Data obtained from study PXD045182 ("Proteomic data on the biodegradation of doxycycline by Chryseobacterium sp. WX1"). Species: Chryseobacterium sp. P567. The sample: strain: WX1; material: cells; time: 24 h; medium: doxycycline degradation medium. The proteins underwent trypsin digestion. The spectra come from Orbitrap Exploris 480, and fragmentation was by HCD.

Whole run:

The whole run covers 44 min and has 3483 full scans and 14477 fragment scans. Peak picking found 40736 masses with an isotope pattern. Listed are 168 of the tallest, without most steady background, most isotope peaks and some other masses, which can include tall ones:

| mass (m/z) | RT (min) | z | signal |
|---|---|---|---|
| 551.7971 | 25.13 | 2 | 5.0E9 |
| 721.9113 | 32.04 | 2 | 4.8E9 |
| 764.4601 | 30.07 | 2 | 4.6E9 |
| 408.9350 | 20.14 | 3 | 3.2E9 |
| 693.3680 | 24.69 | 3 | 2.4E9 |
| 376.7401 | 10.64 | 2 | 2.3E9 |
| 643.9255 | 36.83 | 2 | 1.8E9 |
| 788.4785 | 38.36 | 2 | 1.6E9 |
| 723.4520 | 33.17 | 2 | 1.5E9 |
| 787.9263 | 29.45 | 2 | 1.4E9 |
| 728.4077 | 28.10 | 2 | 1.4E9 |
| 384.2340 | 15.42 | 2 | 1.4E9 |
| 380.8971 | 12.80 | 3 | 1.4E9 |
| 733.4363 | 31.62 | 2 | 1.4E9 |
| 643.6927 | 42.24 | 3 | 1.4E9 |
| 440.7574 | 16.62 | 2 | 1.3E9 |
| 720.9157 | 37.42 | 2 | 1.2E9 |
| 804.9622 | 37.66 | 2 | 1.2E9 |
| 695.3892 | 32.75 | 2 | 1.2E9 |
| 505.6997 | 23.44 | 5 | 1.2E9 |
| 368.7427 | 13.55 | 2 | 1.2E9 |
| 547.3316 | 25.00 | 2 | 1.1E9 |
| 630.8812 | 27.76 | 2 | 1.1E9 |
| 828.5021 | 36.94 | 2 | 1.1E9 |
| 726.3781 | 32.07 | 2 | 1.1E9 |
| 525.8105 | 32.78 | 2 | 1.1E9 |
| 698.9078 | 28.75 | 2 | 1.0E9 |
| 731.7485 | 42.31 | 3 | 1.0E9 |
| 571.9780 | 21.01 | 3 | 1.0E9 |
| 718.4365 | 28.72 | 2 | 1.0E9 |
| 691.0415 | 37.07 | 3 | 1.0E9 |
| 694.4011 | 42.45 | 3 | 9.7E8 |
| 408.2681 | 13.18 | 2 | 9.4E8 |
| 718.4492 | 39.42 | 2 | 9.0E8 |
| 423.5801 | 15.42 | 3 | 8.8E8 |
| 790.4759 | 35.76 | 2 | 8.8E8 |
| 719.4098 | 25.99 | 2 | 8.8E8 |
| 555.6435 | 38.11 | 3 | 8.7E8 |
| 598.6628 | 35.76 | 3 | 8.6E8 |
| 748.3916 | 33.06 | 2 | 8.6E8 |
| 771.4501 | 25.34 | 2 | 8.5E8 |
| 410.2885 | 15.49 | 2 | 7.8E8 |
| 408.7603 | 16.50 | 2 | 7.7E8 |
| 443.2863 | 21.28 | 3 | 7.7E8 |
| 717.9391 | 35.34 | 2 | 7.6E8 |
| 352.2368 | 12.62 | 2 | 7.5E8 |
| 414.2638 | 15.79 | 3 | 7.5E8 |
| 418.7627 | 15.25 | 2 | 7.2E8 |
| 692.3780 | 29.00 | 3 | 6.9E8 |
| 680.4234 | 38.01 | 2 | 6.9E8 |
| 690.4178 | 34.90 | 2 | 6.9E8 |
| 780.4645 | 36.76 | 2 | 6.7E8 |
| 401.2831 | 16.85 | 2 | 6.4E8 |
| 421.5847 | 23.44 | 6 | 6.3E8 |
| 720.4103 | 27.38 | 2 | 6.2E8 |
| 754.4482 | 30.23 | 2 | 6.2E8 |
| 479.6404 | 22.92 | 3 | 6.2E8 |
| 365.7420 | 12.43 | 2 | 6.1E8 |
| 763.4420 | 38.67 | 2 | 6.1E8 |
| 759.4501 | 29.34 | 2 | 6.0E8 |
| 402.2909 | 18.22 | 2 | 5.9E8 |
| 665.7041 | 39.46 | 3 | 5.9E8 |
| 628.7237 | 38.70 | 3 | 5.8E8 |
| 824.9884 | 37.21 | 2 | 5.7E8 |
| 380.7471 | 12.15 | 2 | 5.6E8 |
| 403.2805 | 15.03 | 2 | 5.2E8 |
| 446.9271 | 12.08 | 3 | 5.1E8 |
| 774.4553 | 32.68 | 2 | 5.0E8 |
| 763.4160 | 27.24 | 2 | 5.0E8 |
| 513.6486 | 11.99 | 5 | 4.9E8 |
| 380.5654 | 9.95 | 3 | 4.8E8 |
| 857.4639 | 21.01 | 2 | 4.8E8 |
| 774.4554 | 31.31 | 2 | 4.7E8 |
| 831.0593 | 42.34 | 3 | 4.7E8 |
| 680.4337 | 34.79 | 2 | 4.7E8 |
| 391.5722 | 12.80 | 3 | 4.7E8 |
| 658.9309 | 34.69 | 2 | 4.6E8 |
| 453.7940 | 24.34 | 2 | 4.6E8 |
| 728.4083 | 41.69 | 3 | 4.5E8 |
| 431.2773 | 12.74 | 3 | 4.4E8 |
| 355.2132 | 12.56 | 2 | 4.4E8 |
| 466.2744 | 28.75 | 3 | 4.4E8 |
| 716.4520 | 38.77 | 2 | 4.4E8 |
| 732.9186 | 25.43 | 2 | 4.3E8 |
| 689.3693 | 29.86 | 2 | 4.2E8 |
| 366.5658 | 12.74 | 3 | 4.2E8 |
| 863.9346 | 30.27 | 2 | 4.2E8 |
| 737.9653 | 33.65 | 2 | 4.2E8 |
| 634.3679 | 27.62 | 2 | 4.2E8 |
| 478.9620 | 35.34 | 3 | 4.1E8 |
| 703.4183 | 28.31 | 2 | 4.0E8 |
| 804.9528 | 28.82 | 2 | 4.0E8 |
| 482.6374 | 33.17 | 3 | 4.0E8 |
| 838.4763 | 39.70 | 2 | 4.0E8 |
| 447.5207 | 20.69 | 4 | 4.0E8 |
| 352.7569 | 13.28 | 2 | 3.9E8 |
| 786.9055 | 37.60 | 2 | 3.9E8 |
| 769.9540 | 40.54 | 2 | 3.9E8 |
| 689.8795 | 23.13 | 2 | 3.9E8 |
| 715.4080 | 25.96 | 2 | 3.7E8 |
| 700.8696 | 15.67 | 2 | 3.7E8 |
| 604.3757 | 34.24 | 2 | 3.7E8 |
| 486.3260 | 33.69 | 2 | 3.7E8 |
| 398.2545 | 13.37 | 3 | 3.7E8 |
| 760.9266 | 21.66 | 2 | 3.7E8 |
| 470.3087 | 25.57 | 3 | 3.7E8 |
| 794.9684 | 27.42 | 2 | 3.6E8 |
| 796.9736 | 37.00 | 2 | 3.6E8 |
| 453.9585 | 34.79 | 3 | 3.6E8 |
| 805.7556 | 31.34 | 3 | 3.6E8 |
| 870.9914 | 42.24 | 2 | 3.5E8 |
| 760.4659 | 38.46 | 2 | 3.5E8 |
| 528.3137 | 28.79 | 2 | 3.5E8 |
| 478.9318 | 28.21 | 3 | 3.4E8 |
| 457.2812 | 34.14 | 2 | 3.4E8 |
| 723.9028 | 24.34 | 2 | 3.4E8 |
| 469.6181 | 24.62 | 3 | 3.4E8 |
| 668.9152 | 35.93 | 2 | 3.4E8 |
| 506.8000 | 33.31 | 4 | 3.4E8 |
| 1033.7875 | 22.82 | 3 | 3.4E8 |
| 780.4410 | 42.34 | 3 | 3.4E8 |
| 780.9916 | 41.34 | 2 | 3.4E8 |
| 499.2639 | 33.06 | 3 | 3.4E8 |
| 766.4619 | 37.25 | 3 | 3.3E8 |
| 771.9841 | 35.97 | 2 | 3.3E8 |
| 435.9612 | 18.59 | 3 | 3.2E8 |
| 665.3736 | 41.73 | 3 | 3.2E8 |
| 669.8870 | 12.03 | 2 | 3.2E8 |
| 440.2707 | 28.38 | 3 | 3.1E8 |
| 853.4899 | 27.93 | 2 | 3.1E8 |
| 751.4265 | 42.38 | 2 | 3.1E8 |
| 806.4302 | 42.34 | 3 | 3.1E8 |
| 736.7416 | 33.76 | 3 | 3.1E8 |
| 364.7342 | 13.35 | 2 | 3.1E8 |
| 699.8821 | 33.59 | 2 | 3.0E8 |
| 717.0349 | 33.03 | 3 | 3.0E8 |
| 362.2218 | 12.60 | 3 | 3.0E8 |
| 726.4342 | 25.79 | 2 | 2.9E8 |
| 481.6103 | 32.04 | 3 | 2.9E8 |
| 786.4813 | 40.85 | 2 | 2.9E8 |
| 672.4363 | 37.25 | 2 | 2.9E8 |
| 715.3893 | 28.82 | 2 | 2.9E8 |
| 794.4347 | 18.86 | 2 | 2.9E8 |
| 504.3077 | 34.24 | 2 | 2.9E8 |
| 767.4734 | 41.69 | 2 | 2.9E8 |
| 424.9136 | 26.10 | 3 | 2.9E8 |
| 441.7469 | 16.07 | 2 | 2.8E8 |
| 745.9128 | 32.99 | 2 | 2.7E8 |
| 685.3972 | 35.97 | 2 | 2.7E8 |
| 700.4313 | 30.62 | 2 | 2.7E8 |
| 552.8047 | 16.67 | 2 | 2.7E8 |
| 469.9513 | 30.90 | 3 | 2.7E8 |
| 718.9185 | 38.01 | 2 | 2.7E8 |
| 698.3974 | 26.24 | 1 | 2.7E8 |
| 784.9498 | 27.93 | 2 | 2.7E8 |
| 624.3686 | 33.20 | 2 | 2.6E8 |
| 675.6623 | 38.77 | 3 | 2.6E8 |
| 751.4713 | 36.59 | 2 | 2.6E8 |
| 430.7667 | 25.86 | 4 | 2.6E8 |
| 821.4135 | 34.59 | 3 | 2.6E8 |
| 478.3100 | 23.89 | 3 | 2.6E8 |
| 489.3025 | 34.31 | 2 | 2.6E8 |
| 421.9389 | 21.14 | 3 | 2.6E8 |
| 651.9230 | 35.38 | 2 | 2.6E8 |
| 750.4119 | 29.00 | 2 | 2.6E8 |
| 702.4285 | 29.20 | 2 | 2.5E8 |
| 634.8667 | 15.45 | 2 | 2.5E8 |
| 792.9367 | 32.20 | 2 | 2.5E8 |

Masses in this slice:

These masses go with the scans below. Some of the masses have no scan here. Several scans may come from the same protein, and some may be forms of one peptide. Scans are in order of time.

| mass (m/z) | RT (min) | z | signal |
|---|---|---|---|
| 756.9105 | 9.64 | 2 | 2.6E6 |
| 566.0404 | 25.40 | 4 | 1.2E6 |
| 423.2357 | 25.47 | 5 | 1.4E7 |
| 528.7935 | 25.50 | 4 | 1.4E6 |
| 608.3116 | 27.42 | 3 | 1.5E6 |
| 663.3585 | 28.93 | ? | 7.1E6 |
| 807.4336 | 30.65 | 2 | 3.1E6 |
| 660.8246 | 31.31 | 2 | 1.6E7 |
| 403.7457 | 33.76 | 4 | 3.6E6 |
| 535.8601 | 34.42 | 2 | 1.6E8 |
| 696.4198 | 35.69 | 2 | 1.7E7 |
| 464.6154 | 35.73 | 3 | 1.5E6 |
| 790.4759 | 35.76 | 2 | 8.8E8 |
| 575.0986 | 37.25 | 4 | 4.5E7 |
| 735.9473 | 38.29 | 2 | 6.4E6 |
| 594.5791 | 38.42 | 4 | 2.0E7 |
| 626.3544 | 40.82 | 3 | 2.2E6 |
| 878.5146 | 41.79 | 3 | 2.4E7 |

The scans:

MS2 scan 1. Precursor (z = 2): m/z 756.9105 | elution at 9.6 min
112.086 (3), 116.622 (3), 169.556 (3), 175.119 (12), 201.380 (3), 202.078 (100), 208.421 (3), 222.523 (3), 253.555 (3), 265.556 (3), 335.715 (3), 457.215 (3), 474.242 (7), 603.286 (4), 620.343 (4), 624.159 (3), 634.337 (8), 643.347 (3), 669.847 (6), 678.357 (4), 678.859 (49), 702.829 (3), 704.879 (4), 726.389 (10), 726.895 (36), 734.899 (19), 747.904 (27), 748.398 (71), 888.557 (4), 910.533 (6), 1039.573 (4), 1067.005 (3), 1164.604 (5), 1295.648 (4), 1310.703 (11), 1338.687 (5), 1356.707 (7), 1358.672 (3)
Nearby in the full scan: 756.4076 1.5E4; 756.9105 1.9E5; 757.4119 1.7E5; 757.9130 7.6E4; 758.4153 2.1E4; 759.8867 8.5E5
Assignment: no reliable match

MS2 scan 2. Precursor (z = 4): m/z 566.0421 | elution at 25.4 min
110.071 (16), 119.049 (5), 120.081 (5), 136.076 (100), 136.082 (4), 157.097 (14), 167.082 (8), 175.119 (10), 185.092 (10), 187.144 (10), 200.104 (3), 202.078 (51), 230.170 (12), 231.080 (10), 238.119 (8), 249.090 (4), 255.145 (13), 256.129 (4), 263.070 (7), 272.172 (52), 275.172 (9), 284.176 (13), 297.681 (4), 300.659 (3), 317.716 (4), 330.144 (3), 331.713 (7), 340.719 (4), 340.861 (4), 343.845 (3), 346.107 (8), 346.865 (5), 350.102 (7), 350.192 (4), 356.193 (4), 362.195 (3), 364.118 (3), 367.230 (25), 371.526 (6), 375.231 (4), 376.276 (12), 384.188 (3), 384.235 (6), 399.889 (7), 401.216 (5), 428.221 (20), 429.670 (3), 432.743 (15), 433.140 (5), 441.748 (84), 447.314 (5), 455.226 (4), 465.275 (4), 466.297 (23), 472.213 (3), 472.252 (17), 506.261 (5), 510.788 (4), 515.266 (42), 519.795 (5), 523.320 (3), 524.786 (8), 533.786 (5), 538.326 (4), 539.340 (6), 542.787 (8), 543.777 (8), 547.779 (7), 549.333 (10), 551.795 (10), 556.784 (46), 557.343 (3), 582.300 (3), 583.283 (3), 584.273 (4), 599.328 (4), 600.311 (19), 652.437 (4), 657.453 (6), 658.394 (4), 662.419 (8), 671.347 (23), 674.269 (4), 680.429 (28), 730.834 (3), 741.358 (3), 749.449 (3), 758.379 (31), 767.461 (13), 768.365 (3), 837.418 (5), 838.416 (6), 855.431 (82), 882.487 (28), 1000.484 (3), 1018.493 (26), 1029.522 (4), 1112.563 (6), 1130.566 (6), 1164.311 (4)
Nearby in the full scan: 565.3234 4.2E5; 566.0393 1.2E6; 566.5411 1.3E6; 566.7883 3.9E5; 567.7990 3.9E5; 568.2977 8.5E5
Assignment: [TMT6plex]-HVTISDM[Oxidation]TIYPSAQAEPR - 99%
Source protein: SDR family NAD(P)-dependent oxidoreductase (EU348_19190, A0A411DS69, Chryseobacterium indologenes)
Ion assignments: 136.076: imm. Y | 441.748: b6++ | 855.431: y8 | 272.172: y2 | 556.784: b8-H2O++ | 515.266: b7++ | 758.379: y7 | 882.487: b6 | 680.429: b4 | 1018.493: y9 | 367.230: b1 | 466.297: b2 | 671.347: y6 | 428.221: y8++ | 600.311: y5 | 472.252: y4 | 110.071: imm. H | 432.743: b6-H2O++ | 157.097: int(PS-CO) | 255.145: y2-NH3 | 767.461: b5 | 284.176: b3++ | 230.170: tag ion | 185.092: int(PS) | 549.333: b3-H2O | 231.080: int(M[Oxidation]T-H2O) | 175.119: y1 | 275.172: b3-H2O++ | 167.082: int(PS-H2O) | 238.119: int(PSA-H2O) | 346.107: int(DM[Oxidation]T-H2O) | 662.419: b4-H2O | 331.713: b4-H2O++ | 263.070: int(DM[Oxidation]) | 350.102: int(SDM[Oxidation]) | 1112.563: b8-H2O | 384.235: b5++ | 1130.566: b8 | 401.216: y3 | 506.261: b7-H2O++ | 837.418: y8-H2O | 340.719: b4++ | 652.437: a4 | 249.090: int(M[Oxidation]T) | 455.226: y4-NH3 | 256.129: int(PSA) | 375.231: b5-H2O++ | 1029.522: b7 | 300.659: y5++ | 583.283: y5-NH3 | 200.104: int(AQ) | 749.449: b5-H2O | 384.188: y3-NH3 | 582.300: y5-H2O | 364.118: int(DM[Oxidation]T) | 1000.484: y9-H2O | 741.358: y7-NH3

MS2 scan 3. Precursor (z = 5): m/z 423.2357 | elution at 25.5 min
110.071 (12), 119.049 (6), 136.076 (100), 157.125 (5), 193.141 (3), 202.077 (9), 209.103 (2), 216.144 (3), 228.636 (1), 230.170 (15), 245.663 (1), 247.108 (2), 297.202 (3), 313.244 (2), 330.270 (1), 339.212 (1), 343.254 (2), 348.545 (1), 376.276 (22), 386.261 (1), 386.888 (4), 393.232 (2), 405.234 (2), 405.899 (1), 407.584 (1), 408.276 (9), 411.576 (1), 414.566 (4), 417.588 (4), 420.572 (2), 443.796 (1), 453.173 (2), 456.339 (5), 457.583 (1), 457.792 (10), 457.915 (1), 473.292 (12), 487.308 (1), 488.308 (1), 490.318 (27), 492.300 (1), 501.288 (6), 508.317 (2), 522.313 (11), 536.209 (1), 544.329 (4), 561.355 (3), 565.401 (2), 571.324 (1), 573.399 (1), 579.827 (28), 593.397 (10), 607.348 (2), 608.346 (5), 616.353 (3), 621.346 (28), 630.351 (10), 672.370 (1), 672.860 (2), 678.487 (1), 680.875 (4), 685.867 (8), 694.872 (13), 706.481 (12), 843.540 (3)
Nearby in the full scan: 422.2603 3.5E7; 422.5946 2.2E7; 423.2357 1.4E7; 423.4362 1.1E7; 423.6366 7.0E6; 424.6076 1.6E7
Assignment: [TMT6plex]-ILHLHAEDTEYANK[TMT6plex] - 99%
Source protein: Beta sliding clamp (dnaN, A0A1Z3W2L5, Chryseobacterium indologenes)
Ion assignments: 136.076: imm. Y | 579.827: b8++ | 621.346: b9-H2O++ | 490.318: y2 | 376.276: y1 | 230.170: tag ion | 694.872: b10++ | 706.481: b4 | 473.292: y2-NH3 | 110.071: imm. H | 522.313: b7++ | 457.792: b6++ | 630.351: b9++ | 593.397: b3 | 685.867: b10-H2O++ | 456.339: b2 | 544.329: y3-NH3 | 386.888: b8+++ | 561.355: y3 | 297.202: b3++ | 843.540: b5 | 343.254: b1 | 453.173: int(HAED) | 420.572: b9+++ | 565.401: a3 | 209.103: int(HA) | 678.487: a4 | 348.545: b7+++ | 245.663: y2++

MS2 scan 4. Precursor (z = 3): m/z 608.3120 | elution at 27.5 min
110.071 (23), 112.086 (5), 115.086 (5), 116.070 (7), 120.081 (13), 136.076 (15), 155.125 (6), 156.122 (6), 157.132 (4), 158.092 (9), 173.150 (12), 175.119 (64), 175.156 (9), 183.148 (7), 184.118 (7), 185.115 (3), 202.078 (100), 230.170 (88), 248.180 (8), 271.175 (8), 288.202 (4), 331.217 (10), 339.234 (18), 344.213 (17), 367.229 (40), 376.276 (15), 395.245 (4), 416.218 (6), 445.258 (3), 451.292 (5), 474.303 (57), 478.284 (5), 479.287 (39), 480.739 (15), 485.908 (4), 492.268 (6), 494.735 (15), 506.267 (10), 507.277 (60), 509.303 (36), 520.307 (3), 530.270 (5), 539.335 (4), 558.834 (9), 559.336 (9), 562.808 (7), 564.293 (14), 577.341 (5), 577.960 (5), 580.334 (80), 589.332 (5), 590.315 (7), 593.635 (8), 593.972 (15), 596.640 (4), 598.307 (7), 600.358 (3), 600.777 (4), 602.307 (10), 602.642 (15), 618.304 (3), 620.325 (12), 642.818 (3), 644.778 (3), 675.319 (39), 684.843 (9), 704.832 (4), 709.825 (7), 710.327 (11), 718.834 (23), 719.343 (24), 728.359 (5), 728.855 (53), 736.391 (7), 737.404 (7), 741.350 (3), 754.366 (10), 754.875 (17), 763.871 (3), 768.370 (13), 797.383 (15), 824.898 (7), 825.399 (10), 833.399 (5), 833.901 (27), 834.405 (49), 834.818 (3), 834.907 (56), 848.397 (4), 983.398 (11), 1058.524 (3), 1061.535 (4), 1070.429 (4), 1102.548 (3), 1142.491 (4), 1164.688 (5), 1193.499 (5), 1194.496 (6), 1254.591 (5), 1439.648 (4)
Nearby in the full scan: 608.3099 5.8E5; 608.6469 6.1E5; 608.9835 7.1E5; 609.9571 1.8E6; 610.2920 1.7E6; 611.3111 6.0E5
Assignment: [TMT6plex]-HPGTSQEVFDSVIR and a sodium ion in place of a proton (+21.982 Da), position not fixed by the fragments - 90%
Source protein: 3-hydroxyacyl-CoA dehydrogenase (EU348_03945, A0A411DJ02, Chryseobacterium indologenes)
Ion assignments: 230.170: tag ion | 175.119: y1 | 474.303: y4 | 728.855: y13++ | 367.229: b1 | 675.319: b10++ | 110.071: imm. H | 718.834: b11++ | 339.234: a1 | 494.735: b7++ | 602.642: parent-NH3+++ | 120.081: imm. F | 768.370: b12++ | 710.327: b11-NH3++ | 602.307: parent-H2O+++ | 158.092: y1-NH3 | 271.175: y2-NH3 | 709.825: b11-H2O++ | 736.391: y6 | 184.118: b1++ | 112.086: imm. R-NH3 | 589.332: y5 | 288.202: y2 | 642.818: y11-H2O++

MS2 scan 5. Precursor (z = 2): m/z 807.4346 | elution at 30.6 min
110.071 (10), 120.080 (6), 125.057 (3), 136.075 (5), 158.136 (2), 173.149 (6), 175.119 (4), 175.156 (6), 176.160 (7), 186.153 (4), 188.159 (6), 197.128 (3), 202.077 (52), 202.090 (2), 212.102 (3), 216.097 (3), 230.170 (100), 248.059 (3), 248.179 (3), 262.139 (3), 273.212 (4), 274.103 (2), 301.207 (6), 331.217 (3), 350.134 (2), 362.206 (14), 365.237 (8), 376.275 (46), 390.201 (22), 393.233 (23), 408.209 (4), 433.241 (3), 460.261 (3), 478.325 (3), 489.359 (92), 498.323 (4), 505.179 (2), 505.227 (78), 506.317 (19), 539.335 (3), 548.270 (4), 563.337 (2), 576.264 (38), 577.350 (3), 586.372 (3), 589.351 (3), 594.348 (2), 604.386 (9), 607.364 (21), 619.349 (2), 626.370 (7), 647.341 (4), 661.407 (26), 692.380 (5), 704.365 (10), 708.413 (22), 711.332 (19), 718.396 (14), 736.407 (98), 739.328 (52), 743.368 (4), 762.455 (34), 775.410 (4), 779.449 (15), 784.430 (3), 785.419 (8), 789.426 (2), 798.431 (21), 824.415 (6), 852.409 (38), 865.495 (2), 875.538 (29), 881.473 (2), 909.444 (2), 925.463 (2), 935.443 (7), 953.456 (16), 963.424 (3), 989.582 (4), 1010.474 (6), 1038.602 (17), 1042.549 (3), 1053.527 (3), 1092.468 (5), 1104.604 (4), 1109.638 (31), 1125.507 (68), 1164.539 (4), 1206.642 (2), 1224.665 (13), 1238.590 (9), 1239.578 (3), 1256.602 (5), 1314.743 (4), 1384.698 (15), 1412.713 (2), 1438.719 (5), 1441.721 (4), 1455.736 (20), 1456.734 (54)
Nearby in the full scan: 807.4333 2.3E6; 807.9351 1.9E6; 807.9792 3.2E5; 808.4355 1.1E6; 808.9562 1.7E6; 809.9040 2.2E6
Assignment: [TMT6plex]-C[Carbamidomethyl]DAYLTGDLK[TMT6plex] - 60% or [TMT6plex]-C[Carbamidomethyl]DAYLTGDIK[TMT6plex] - 35%
Leucine and isoleucine cannot be told apart here.
Source protein: GTP cyclohydrolase 1 type 2 homolog (EU348_08435, A0A411DLH3, Chryseobacterium indologenes)
Ion assignments (best match): 230.170: tag ion | 489.359: y2 | 505.227: b2 | 1125.507: b8 | 739.328: b4 | 376.275: y1 | 576.264: b3 | 852.409: b5 | 762.455: y5 | 1109.638: y8 | 875.538: y6 | 661.407: y4 | 390.201: b1 | 798.431: parent-H2O++ | 711.332: a4 | 1038.602: y7 | 953.456: b6 | 362.206: a1 | 1224.665: y9 | 1238.590: b9 | 604.386: y3 | 935.443: b6-H2O | 1010.474: b7 | 824.415: a5 | 136.075: imm. Y | 548.270: a3 | 586.372: y3-H2O | 274.103: int(TGD) | 925.463: a6 | 350.134: int(DAY)

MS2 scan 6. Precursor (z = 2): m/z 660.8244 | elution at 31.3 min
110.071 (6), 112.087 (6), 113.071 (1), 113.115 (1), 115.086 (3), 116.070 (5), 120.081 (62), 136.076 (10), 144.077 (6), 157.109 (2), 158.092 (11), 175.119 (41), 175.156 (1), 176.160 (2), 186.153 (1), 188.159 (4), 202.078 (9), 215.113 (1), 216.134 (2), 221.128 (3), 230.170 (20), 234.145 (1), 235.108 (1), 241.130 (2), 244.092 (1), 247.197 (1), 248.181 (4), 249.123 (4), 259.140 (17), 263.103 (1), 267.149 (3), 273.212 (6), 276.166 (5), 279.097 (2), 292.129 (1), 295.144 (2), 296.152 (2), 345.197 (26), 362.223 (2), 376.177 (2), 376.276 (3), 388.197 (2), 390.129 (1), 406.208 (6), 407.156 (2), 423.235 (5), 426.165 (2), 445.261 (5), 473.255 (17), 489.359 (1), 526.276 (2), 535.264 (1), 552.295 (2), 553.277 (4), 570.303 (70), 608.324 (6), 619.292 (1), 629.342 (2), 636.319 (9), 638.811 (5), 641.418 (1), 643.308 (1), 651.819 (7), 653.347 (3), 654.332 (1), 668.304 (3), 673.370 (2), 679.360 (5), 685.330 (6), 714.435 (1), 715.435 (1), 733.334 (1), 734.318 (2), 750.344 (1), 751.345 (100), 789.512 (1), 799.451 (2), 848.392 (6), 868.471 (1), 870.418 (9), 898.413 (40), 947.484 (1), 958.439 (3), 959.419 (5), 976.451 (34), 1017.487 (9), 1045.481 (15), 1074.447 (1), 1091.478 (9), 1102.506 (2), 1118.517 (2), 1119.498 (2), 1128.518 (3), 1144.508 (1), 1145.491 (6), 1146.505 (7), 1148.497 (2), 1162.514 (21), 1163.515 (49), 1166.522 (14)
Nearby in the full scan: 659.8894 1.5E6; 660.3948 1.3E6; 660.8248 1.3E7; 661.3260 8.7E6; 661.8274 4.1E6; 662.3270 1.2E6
Assignment: [TMT6plex]-DQYDFFTR - 99%
Source protein: a variant or close relative of Uroporphyrinogen decarboxylase (hemE, A0AAD0Z1J4, Chryseobacterium indologenes)
Ion assignments: 751.345: b4 | 570.303: y4 | 120.081: imm. F | 175.119: y1 | 898.413: b5 | 976.451: y7 | 345.197: b1 | 230.170: tag ion | 473.255: b2 | 259.140: y2-NH3 | 1045.481: b6 | 158.092: y1-NH3 | 136.076: imm. Y | 636.319: b3 | 1017.487: a6 | 870.418: a5 | 651.819: parent-H2O++ | 848.392: y6 | 608.324: a3 | 406.208: y3-NH3 | 685.330: y5 | 112.087: imm. R-NH3 | 276.166: y2 | 445.261: a2 | 423.235: y3 | 959.419: y7-NH3 | 553.277: y4-NH3 | 249.123: int(FT) | 267.149: int(FF-CO) | 958.439: y7-H2O | 1128.518: b7-H2O | 221.128: int(FT-CO) | 668.304: y5-NH3 | 295.144: int(FF) | 407.156: int(QYD) | 279.097: int(YD) | 157.109: y1-H2O | 552.295: y4-H2O | 426.165: int(YDF) | 734.318: b4-NH3 | 263.103: int(DF) | 235.108: int(DF-CO) | 619.292: b3-NH3 | 733.334: b4-H2O | 292.129: int(QY)

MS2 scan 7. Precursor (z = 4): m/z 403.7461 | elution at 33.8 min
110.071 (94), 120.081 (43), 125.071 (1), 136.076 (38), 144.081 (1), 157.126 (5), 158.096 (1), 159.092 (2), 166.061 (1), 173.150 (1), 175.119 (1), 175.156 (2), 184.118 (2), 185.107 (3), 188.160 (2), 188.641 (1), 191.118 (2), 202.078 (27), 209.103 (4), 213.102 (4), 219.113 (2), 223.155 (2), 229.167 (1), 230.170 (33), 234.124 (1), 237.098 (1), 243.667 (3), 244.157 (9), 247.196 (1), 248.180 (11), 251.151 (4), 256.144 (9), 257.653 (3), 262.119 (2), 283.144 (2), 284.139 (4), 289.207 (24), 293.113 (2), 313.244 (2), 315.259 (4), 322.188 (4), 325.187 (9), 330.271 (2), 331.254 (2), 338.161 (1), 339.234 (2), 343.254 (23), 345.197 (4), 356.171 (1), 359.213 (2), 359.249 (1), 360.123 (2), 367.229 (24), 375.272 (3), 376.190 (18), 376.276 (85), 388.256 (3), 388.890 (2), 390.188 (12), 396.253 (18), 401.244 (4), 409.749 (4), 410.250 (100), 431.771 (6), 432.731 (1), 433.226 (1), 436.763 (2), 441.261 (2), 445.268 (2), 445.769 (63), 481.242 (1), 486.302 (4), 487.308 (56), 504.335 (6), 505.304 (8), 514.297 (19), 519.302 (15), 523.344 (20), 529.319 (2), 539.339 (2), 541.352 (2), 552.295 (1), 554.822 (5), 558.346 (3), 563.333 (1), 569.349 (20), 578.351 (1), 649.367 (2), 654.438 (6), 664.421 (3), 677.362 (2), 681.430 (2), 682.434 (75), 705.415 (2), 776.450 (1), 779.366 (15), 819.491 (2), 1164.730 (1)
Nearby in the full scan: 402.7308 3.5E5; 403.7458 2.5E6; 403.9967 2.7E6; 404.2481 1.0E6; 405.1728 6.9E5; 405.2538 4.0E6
Assignment: [TMT6plex]-LPELHAFAQK[TMT6plex] - 99%
Source protein: 3,4-dihydroxy-2-butanone 4-phosphate synthase (ribB, A0A411DK72, Chryseobacterium indologenes)
Ion assignments: 410.250: b5++ | 110.071: imm. H | 376.276: y1 | 682.434: b4 | 445.769: b6++ | 487.308: y2-NH3 | 120.081: imm. F | 230.170: tag ion | 343.254: b1 | 569.349: b3 | 519.302: b7++ | 244.157: y2-NH3++ | 654.438: a4 | 504.335: y2 | 554.822: b8++ | 209.103: int(HA) | 315.259: a1 | 401.244: b5-H2O++ | 322.188: int(LHA) | 251.151: int(LH) | 558.346: y3-NH3 | 664.421: b4-H2O | 191.118: int(AF-CO) | 541.352: a3 | 819.491: b5 | 219.113: int(AF) | 436.763: b6-H2O++ | 705.415: y4-NH3 | 223.155: int(LH-CO) | 776.450: y5-NH3 | 359.249: y1-NH3 | 188.641: y1++ | 356.171: int(HAF)

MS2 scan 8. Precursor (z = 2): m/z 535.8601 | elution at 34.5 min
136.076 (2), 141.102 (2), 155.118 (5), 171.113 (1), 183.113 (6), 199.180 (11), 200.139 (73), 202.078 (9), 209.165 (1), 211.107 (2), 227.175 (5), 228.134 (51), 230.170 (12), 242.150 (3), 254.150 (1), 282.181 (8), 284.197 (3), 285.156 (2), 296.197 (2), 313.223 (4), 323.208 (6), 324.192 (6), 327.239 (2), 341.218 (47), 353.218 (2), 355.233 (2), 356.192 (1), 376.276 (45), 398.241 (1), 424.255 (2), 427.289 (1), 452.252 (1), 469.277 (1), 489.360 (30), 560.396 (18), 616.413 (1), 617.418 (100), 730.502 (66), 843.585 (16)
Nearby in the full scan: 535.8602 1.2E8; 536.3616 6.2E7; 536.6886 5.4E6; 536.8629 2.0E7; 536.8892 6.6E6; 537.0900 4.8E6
Assignment: NLLLGAIK[TMT6plex] - 99%
Source protein: Beta sliding clamp (dnaN, A0A1Z3W2L5, Chryseobacterium indologenes)
Ion assignments: 617.418: y4 | 200.139: a2 | 730.502: y5 | 228.134: b2 | 341.218: b3 | 376.276: y1 | 489.360: y2 | 560.396: y3 | 843.585: y6 | 230.170: tag ion | 199.180: int(LL-CO) | 323.208: b3-H2O | 324.192: b3-NH3 | 227.175: int(LL) | 313.223: a3 | 242.150: int(LGA) | 284.197: int(LLG) | 211.107: b2-NH3 | 355.233: int(LLGA) | 171.113: int(LG)

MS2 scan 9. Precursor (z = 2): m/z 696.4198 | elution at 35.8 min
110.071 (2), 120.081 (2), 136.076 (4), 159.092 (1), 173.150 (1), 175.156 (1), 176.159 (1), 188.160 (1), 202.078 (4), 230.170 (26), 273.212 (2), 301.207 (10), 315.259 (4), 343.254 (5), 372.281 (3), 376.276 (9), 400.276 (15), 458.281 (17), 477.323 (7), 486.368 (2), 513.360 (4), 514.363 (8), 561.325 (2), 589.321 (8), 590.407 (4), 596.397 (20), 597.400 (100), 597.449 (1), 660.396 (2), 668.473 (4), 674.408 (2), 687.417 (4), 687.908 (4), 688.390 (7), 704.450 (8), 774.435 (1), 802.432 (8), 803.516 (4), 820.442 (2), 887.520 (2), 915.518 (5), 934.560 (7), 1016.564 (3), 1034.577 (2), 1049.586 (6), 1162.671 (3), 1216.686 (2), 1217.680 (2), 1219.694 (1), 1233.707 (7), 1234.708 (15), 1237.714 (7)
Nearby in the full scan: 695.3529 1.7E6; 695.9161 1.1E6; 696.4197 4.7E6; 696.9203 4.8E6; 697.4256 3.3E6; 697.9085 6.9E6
Assignment: [TMT6plex]-LN[Deamidated]MVNLTK[TMT6plex] - 99%
Source protein: 4-hydroxythreonine-4-phosphate dehydrogenase PdxA (pdxA, A0AAD1DVW7, Chryseobacterium indologenes)
Ion assignments: 230.170: tag ion | 458.281: b2 | 376.276: y1 | 802.432: b5 | 704.450: y4 | 589.321: b3 | 477.323: y2 | 688.390: b4 | 934.560: y6 | 1049.586: y7 | 915.518: b6 | 343.254: b1 | 687.908: parent-NH3++ | 590.407: y3 | 803.516: y5 | 315.259: a1 | 687.417: parent-H2O++ | 1016.564: b7 | 660.396: a4 | 887.520: a6 | 561.325: a3 | 774.435: a5

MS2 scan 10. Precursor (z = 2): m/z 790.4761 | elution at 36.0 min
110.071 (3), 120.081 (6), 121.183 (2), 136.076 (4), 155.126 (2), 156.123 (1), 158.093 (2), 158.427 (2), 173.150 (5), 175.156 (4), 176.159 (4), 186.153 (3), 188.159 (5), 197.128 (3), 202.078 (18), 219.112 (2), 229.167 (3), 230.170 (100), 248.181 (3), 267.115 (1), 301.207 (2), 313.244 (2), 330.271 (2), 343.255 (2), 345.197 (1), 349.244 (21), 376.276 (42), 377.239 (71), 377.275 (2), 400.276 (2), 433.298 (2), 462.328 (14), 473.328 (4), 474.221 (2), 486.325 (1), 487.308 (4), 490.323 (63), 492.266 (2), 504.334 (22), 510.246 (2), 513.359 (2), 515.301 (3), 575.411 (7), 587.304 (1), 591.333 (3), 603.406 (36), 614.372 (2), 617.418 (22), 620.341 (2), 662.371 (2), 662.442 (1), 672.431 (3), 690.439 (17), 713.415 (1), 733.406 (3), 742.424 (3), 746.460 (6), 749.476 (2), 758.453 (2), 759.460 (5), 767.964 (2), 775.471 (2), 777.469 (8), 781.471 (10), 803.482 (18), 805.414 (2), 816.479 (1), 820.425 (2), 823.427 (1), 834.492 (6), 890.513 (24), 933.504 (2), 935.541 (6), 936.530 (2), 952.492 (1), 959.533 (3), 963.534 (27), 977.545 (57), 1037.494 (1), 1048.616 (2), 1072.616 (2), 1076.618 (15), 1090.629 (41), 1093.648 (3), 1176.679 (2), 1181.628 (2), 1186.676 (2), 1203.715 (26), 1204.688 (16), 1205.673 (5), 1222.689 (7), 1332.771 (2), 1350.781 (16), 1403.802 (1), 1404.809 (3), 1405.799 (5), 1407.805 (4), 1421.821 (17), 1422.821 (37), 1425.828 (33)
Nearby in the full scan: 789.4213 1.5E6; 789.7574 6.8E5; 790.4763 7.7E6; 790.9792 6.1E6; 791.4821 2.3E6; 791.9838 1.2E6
Assignment: [TMT6plex]-FIISSGELQK[TMT6plex] - 99%
Source protein: Beta sliding clamp (dnaN, A0A1Z3W2L5, Chryseobacterium indologenes)
Ion assignments: 230.170: tag ion | 377.239: b1 | 490.323: b2 | 977.545: y7 | 376.276: y1 | 1090.629: y8 | 603.406: b3 | 963.534: b7 | 1203.715: y9 | 890.513: y6 | 617.418: y3 | 504.334: y2 | 349.244: a1 | 803.482: y5 | 690.439: b4 | 1204.688: b9 | 1076.618: b8 | 462.328: a2 | 781.471: parent-H2O++ | 777.469: b5 | 575.411: a3 | 935.541: a7 | 120.081: imm. F | 834.492: b6 | 746.460: y4 | 759.460: b5-H2O | 487.308: y2-NH3 | 959.533: y7-H2O | 672.431: b4-H2O | 1072.616: y8-H2O | 1176.679: a9 | 749.476: a5 | 1186.676: b9-H2O | 486.325: y2-H2O | 816.479: b6-H2O | 662.442: a4

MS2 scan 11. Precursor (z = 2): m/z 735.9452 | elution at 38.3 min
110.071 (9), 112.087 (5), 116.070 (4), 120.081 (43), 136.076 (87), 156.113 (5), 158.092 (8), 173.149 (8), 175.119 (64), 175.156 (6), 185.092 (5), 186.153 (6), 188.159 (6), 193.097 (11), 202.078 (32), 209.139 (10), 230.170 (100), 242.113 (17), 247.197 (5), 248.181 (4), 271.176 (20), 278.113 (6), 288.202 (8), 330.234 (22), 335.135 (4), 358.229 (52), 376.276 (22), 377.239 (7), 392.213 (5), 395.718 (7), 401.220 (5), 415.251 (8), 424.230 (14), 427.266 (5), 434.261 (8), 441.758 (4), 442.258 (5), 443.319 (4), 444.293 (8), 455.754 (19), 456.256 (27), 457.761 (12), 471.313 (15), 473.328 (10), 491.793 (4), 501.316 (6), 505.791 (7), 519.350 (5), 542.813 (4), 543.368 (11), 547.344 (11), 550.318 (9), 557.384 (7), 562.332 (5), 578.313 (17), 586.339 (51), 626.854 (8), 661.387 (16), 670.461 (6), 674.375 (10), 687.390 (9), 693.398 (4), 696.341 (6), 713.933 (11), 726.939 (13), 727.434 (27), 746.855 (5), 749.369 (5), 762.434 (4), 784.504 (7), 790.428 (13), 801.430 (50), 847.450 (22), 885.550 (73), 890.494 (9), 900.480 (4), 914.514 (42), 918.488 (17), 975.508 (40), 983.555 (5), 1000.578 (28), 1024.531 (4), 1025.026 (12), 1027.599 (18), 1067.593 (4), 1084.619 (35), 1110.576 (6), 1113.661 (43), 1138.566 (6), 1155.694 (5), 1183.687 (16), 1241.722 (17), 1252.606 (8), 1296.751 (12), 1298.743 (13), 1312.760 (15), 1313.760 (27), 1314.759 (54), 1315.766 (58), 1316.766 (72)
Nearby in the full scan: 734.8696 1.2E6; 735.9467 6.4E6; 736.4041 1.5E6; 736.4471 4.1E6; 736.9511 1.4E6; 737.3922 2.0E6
Assignment: [TMT6plex]-QLDTNLLGVIR - 99%
Source protein: SDR family oxidoreductase (EU348_21710, A0A411DTI3, Chryseobacterium indologenes)
Ion assignments: 230.170: tag ion | 885.550: y8 | 175.119: y1 | 358.229: b1 | 586.339: b3 | 801.430: b5 | 1113.661: y10 | 914.514: b6 | 1084.619: b8 | 1000.578: y9 | 727.434: parent-NH3++ | 330.234: a1 | 271.176: y2-NH3 | 1027.599: b7 | 1183.687: b9 | 471.313: b2 | 726.939: parent-H2O++ | 687.390: b4 | 288.202: y2 | 444.293: y4 | 158.092: y1-NH3 | 784.504: y7 | 670.461: y6 | 1155.694: a9 | 112.087: imm. R-NH3 | 983.555: y9-NH3 | 427.266: y4-NH3 | 443.319: a2 | 491.793: y9-H2O++ | 1067.593: b8-NH3

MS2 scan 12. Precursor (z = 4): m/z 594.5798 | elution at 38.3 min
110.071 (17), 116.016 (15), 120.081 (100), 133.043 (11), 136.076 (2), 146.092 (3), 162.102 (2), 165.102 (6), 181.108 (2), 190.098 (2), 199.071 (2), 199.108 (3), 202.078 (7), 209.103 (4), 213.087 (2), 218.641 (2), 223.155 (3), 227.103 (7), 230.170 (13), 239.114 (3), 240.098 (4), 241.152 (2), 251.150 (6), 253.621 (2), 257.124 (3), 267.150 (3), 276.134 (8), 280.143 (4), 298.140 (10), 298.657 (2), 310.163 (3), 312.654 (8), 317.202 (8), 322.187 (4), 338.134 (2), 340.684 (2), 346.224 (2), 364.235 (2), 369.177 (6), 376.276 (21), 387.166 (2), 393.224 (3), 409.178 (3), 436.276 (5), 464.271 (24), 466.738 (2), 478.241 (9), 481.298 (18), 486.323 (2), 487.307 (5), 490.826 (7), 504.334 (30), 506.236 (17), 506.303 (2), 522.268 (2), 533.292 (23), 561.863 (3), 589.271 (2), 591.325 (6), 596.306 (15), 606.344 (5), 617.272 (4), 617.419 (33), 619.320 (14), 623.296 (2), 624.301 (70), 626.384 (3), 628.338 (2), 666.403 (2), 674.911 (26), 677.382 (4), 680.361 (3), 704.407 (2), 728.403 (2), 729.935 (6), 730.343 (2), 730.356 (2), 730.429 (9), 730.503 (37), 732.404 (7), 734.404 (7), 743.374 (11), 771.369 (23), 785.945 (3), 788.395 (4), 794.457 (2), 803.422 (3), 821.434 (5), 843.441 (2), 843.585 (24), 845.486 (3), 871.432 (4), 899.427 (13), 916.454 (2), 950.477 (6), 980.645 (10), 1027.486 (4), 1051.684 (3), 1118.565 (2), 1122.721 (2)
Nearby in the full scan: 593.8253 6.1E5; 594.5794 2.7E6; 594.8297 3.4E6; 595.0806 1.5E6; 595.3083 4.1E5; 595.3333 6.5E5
Assignment: [TMT6plex]-SFC[Carbamidomethyl]FQQPEAAHLLLQK[TMT6plex] - 99%
Source protein: Uroporphyrinogen decarboxylase (hemE, A0AAD0Z1J4, Chryseobacterium indologenes)
Ion assignments: 120.081: imm. F | 624.301: b3 | 730.503: y4 | 617.419: y3 | 504.334: y2 | 674.911: y10++ | 464.271: b2 | 843.585: y5 | 771.369: b4 | 376.276: y1 | 110.071: imm. H | 506.236: int(PEAAH) | 596.306: a3 | 619.320: int(PEAAHL) | 899.427: b5 | 230.170: tag ion | 743.374: a4 | 133.043: imm. C(cam) | 980.645: y6 | 298.140: int(PEA) | 730.429: y11-NH3++ | 276.134: int(FQ) | 317.202: b1 | 490.826: y6++ | 227.103: int(PE) | 251.150: int(HL) | 729.935: y11-H2O++ | 369.177: int(PEAA) | 487.307: y2-NH3 | 436.276: a2 | 871.432: b13-NH3++ | 209.103: int(AH) | 280.143: int(AAH) | 322.187: int(AHL) | 1027.486: b6 | 199.108: int(PE-CO) | 223.155: int(HL-CO) | 626.384: y9++ | 393.224: int(AAHL) | 1051.684: y7 | 561.863: y8++ | 257.124: int(QQ) | 181.108: int(AH-CO) | 364.235: int(HLL) | 1122.721: y8 | 794.457: y12-NH3++ | 666.403: y10-NH3++ | 486.323: y2-H2O

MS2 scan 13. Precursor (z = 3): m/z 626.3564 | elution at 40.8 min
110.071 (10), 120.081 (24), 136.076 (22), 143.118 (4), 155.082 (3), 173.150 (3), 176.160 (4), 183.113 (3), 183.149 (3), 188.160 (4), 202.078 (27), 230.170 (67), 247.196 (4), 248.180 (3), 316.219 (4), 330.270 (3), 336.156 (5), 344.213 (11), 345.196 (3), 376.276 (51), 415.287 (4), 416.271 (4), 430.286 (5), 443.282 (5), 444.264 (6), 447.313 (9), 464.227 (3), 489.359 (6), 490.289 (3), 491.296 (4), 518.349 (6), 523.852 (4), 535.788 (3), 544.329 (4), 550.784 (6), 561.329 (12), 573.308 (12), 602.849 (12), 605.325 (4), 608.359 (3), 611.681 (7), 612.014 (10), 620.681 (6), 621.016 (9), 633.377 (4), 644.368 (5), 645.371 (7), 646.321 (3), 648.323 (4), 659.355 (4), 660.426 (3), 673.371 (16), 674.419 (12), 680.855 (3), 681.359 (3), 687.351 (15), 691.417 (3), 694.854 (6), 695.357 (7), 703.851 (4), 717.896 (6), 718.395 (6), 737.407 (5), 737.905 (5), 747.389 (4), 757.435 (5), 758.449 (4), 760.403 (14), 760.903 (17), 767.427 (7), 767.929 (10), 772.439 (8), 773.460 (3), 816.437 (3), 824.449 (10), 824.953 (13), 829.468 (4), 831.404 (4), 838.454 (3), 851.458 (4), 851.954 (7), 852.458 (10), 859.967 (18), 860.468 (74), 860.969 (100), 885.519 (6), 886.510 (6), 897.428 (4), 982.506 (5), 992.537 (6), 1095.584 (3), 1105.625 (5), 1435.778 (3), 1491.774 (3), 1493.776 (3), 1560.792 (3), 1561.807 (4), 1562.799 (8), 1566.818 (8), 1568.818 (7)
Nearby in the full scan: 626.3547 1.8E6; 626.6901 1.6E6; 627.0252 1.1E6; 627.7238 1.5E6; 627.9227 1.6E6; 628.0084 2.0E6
Assignment: unassigned

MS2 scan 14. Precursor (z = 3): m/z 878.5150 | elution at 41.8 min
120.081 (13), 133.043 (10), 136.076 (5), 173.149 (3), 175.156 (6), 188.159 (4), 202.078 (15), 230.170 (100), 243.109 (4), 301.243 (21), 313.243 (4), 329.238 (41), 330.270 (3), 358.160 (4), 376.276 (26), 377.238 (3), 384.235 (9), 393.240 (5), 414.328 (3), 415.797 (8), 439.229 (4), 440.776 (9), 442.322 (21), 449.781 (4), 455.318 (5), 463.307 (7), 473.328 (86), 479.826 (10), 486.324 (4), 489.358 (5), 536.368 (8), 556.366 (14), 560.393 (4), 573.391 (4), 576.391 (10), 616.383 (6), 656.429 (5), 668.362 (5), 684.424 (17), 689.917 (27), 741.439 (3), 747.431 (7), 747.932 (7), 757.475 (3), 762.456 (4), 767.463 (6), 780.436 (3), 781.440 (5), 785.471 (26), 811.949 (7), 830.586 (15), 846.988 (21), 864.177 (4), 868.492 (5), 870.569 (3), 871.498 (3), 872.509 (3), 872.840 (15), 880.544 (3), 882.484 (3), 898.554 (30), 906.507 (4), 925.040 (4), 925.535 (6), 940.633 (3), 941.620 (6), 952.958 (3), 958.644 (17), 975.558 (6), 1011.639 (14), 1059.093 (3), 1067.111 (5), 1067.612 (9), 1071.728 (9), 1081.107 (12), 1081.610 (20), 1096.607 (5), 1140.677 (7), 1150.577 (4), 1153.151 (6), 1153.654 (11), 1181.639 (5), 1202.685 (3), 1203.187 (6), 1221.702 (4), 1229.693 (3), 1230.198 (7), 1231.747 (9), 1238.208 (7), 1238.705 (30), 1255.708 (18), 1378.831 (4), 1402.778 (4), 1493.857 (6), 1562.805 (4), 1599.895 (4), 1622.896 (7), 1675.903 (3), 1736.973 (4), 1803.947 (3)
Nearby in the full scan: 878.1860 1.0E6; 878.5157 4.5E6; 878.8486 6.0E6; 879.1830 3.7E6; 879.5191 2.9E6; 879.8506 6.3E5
Assignment: [TMT6plex]-VLNQTLIEDFC[Carbamidomethyl]IQK[TMT6plex]PK[TMT6plex] - 99%
Source protein: 4-hydroxythreonine-4-phosphate dehydrogenase PdxA (pdxA, A0AAD1DVW7, Chryseobacterium indologenes)
Ion assignments: 230.170: tag ion | 473.328: y2 | 329.238: b1 | 898.554: b6 | 689.917: y7++ | 376.276: y1 | 785.471: b5 | 442.322: b2 | 301.243: a1 | 1081.610: b14++ iso1 | 1255.708: b9 | 684.424: b4 | 958.644: y4 | 830.586: y3 | 872.840: parent-NH3+++ | 556.366: b3 | 1011.639: b7 | 120.081: imm. F | 1081.107: b14++ | 1153.654: y15++ iso1 | 479.826: y4++ | 133.043: imm. C(cam) | 1071.728: y5 | 1231.747: y6 | 536.368: y5++ | 415.797: y3++ | 747.932: y8++ iso1 | 1140.677: b8 | 811.949: y9++ | 1622.896: y9 | 747.431: y8++ | 1153.151: y15++ | 767.463: b5-H2O | 925.535: y11++ iso1 | 941.620: y4-NH3 | 1493.857: y8 | 975.558: y12++ | 616.383: y6++ | 868.492: y10++ | 455.318: y2-H2O | 1096.607: y14++ | 656.429: a4 | 358.160: int(IED) | 1378.831: y7 | 243.109: int(NQ) | 1562.805: b11 | 486.324: int(QK[TMT6plex]) | 925.040: y11++ | 1402.778: b10 | 757.475: a5 | 872.509: parent-H2O+++ | 1675.903: b12 | 940.633: y4-H2O | 880.544: b6-H2O | 414.328: a2 | 1803.947: b13

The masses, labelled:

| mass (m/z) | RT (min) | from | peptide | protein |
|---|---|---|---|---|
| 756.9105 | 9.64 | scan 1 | unknown | - |
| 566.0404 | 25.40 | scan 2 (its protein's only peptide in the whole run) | [TMT6plex]-HVTISDM[Oxidation]TIYPSAQAEPR | SDR family NAD(P)-dependent oxidoreductase (A0A411DS69) (rests on one peptide) |
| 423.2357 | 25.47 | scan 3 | [TMT6plex]-ILHLHAEDTEYANK[TMT6plex] | dnaN |
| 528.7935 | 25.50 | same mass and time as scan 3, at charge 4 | [TMT6plex]-ILHLHAEDTEYANK[TMT6plex] | dnaN |
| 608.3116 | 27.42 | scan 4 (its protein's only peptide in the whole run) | [TMT6plex]-HPGTSQEVFDSVIR plus a sodium ion in place of a proton (+21.982 Da), site not determined | 3-hydroxyacyl-CoA dehydrogenase (A0A411DJ02) (rests on one peptide) |
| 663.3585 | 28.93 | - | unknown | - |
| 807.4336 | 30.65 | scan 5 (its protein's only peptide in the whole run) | [TMT6plex]-C[Carbamidomethyl]DAYLTGDLK[TMT6plex] (I or L uncertain) | GTP cyclohydrolase 1 type 2 homolog (A0A411DLH3) (rests on one peptide) |
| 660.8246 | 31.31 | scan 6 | [TMT6plex]-DQYDFFTR | a variant or close relative of hemE |
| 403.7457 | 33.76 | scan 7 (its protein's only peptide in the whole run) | [TMT6plex]-LPELHAFAQK[TMT6plex] | ribB (rests on one peptide) |
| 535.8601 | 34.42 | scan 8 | NLLLGAIK[TMT6plex] | dnaN |
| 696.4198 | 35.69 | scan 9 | [TMT6plex]-LN[Deamidated]MVNLTK[TMT6plex] | pdxA |
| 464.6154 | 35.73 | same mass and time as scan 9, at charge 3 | [TMT6plex]-LN[Deamidated]MVNLTK[TMT6plex] | pdxA |
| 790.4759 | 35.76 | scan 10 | [TMT6plex]-FIISSGELQK[TMT6plex] | dnaN |
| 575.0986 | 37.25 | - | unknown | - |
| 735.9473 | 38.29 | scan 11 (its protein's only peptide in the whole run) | [TMT6plex]-QLDTNLLGVIR | SDR family oxidoreductase (A0A411DTI3) (rests on one peptide) |
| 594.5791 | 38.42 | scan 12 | [TMT6plex]-SFC[Carbamidomethyl]FQQPEAAHLLLQK[TMT6plex] | hemE |
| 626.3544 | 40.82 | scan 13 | unknown | - |
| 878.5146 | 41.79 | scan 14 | [TMT6plex]-VLNQTLIEDFC[Carbamidomethyl]IQK[TMT6plex]PK[TMT6plex] | pdxA |

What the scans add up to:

- Scans 3, 8 and 10: 3 peptides of Beta sliding clamp (dnaN, A0A1Z3W2L5, Chryseobacterium indologenes). These scans cover residues 3-12, 265-272 and 293-306 of its 376 residues.
- Scans 6 and 12: 2 peptides of Uroporphyrinogen decarboxylase (hemE, A0AAD0Z1J4, Chryseobacterium indologenes) or of its close relatives.
- Scans 9 and 14: 2 peptides of 4-hydroxythreonine-4-phosphate dehydrogenase PdxA (pdxA, A0AAD1DVW7, Chryseobacterium indologenes). These scans cover residues 76-83 and 190-205 of its 363 residues.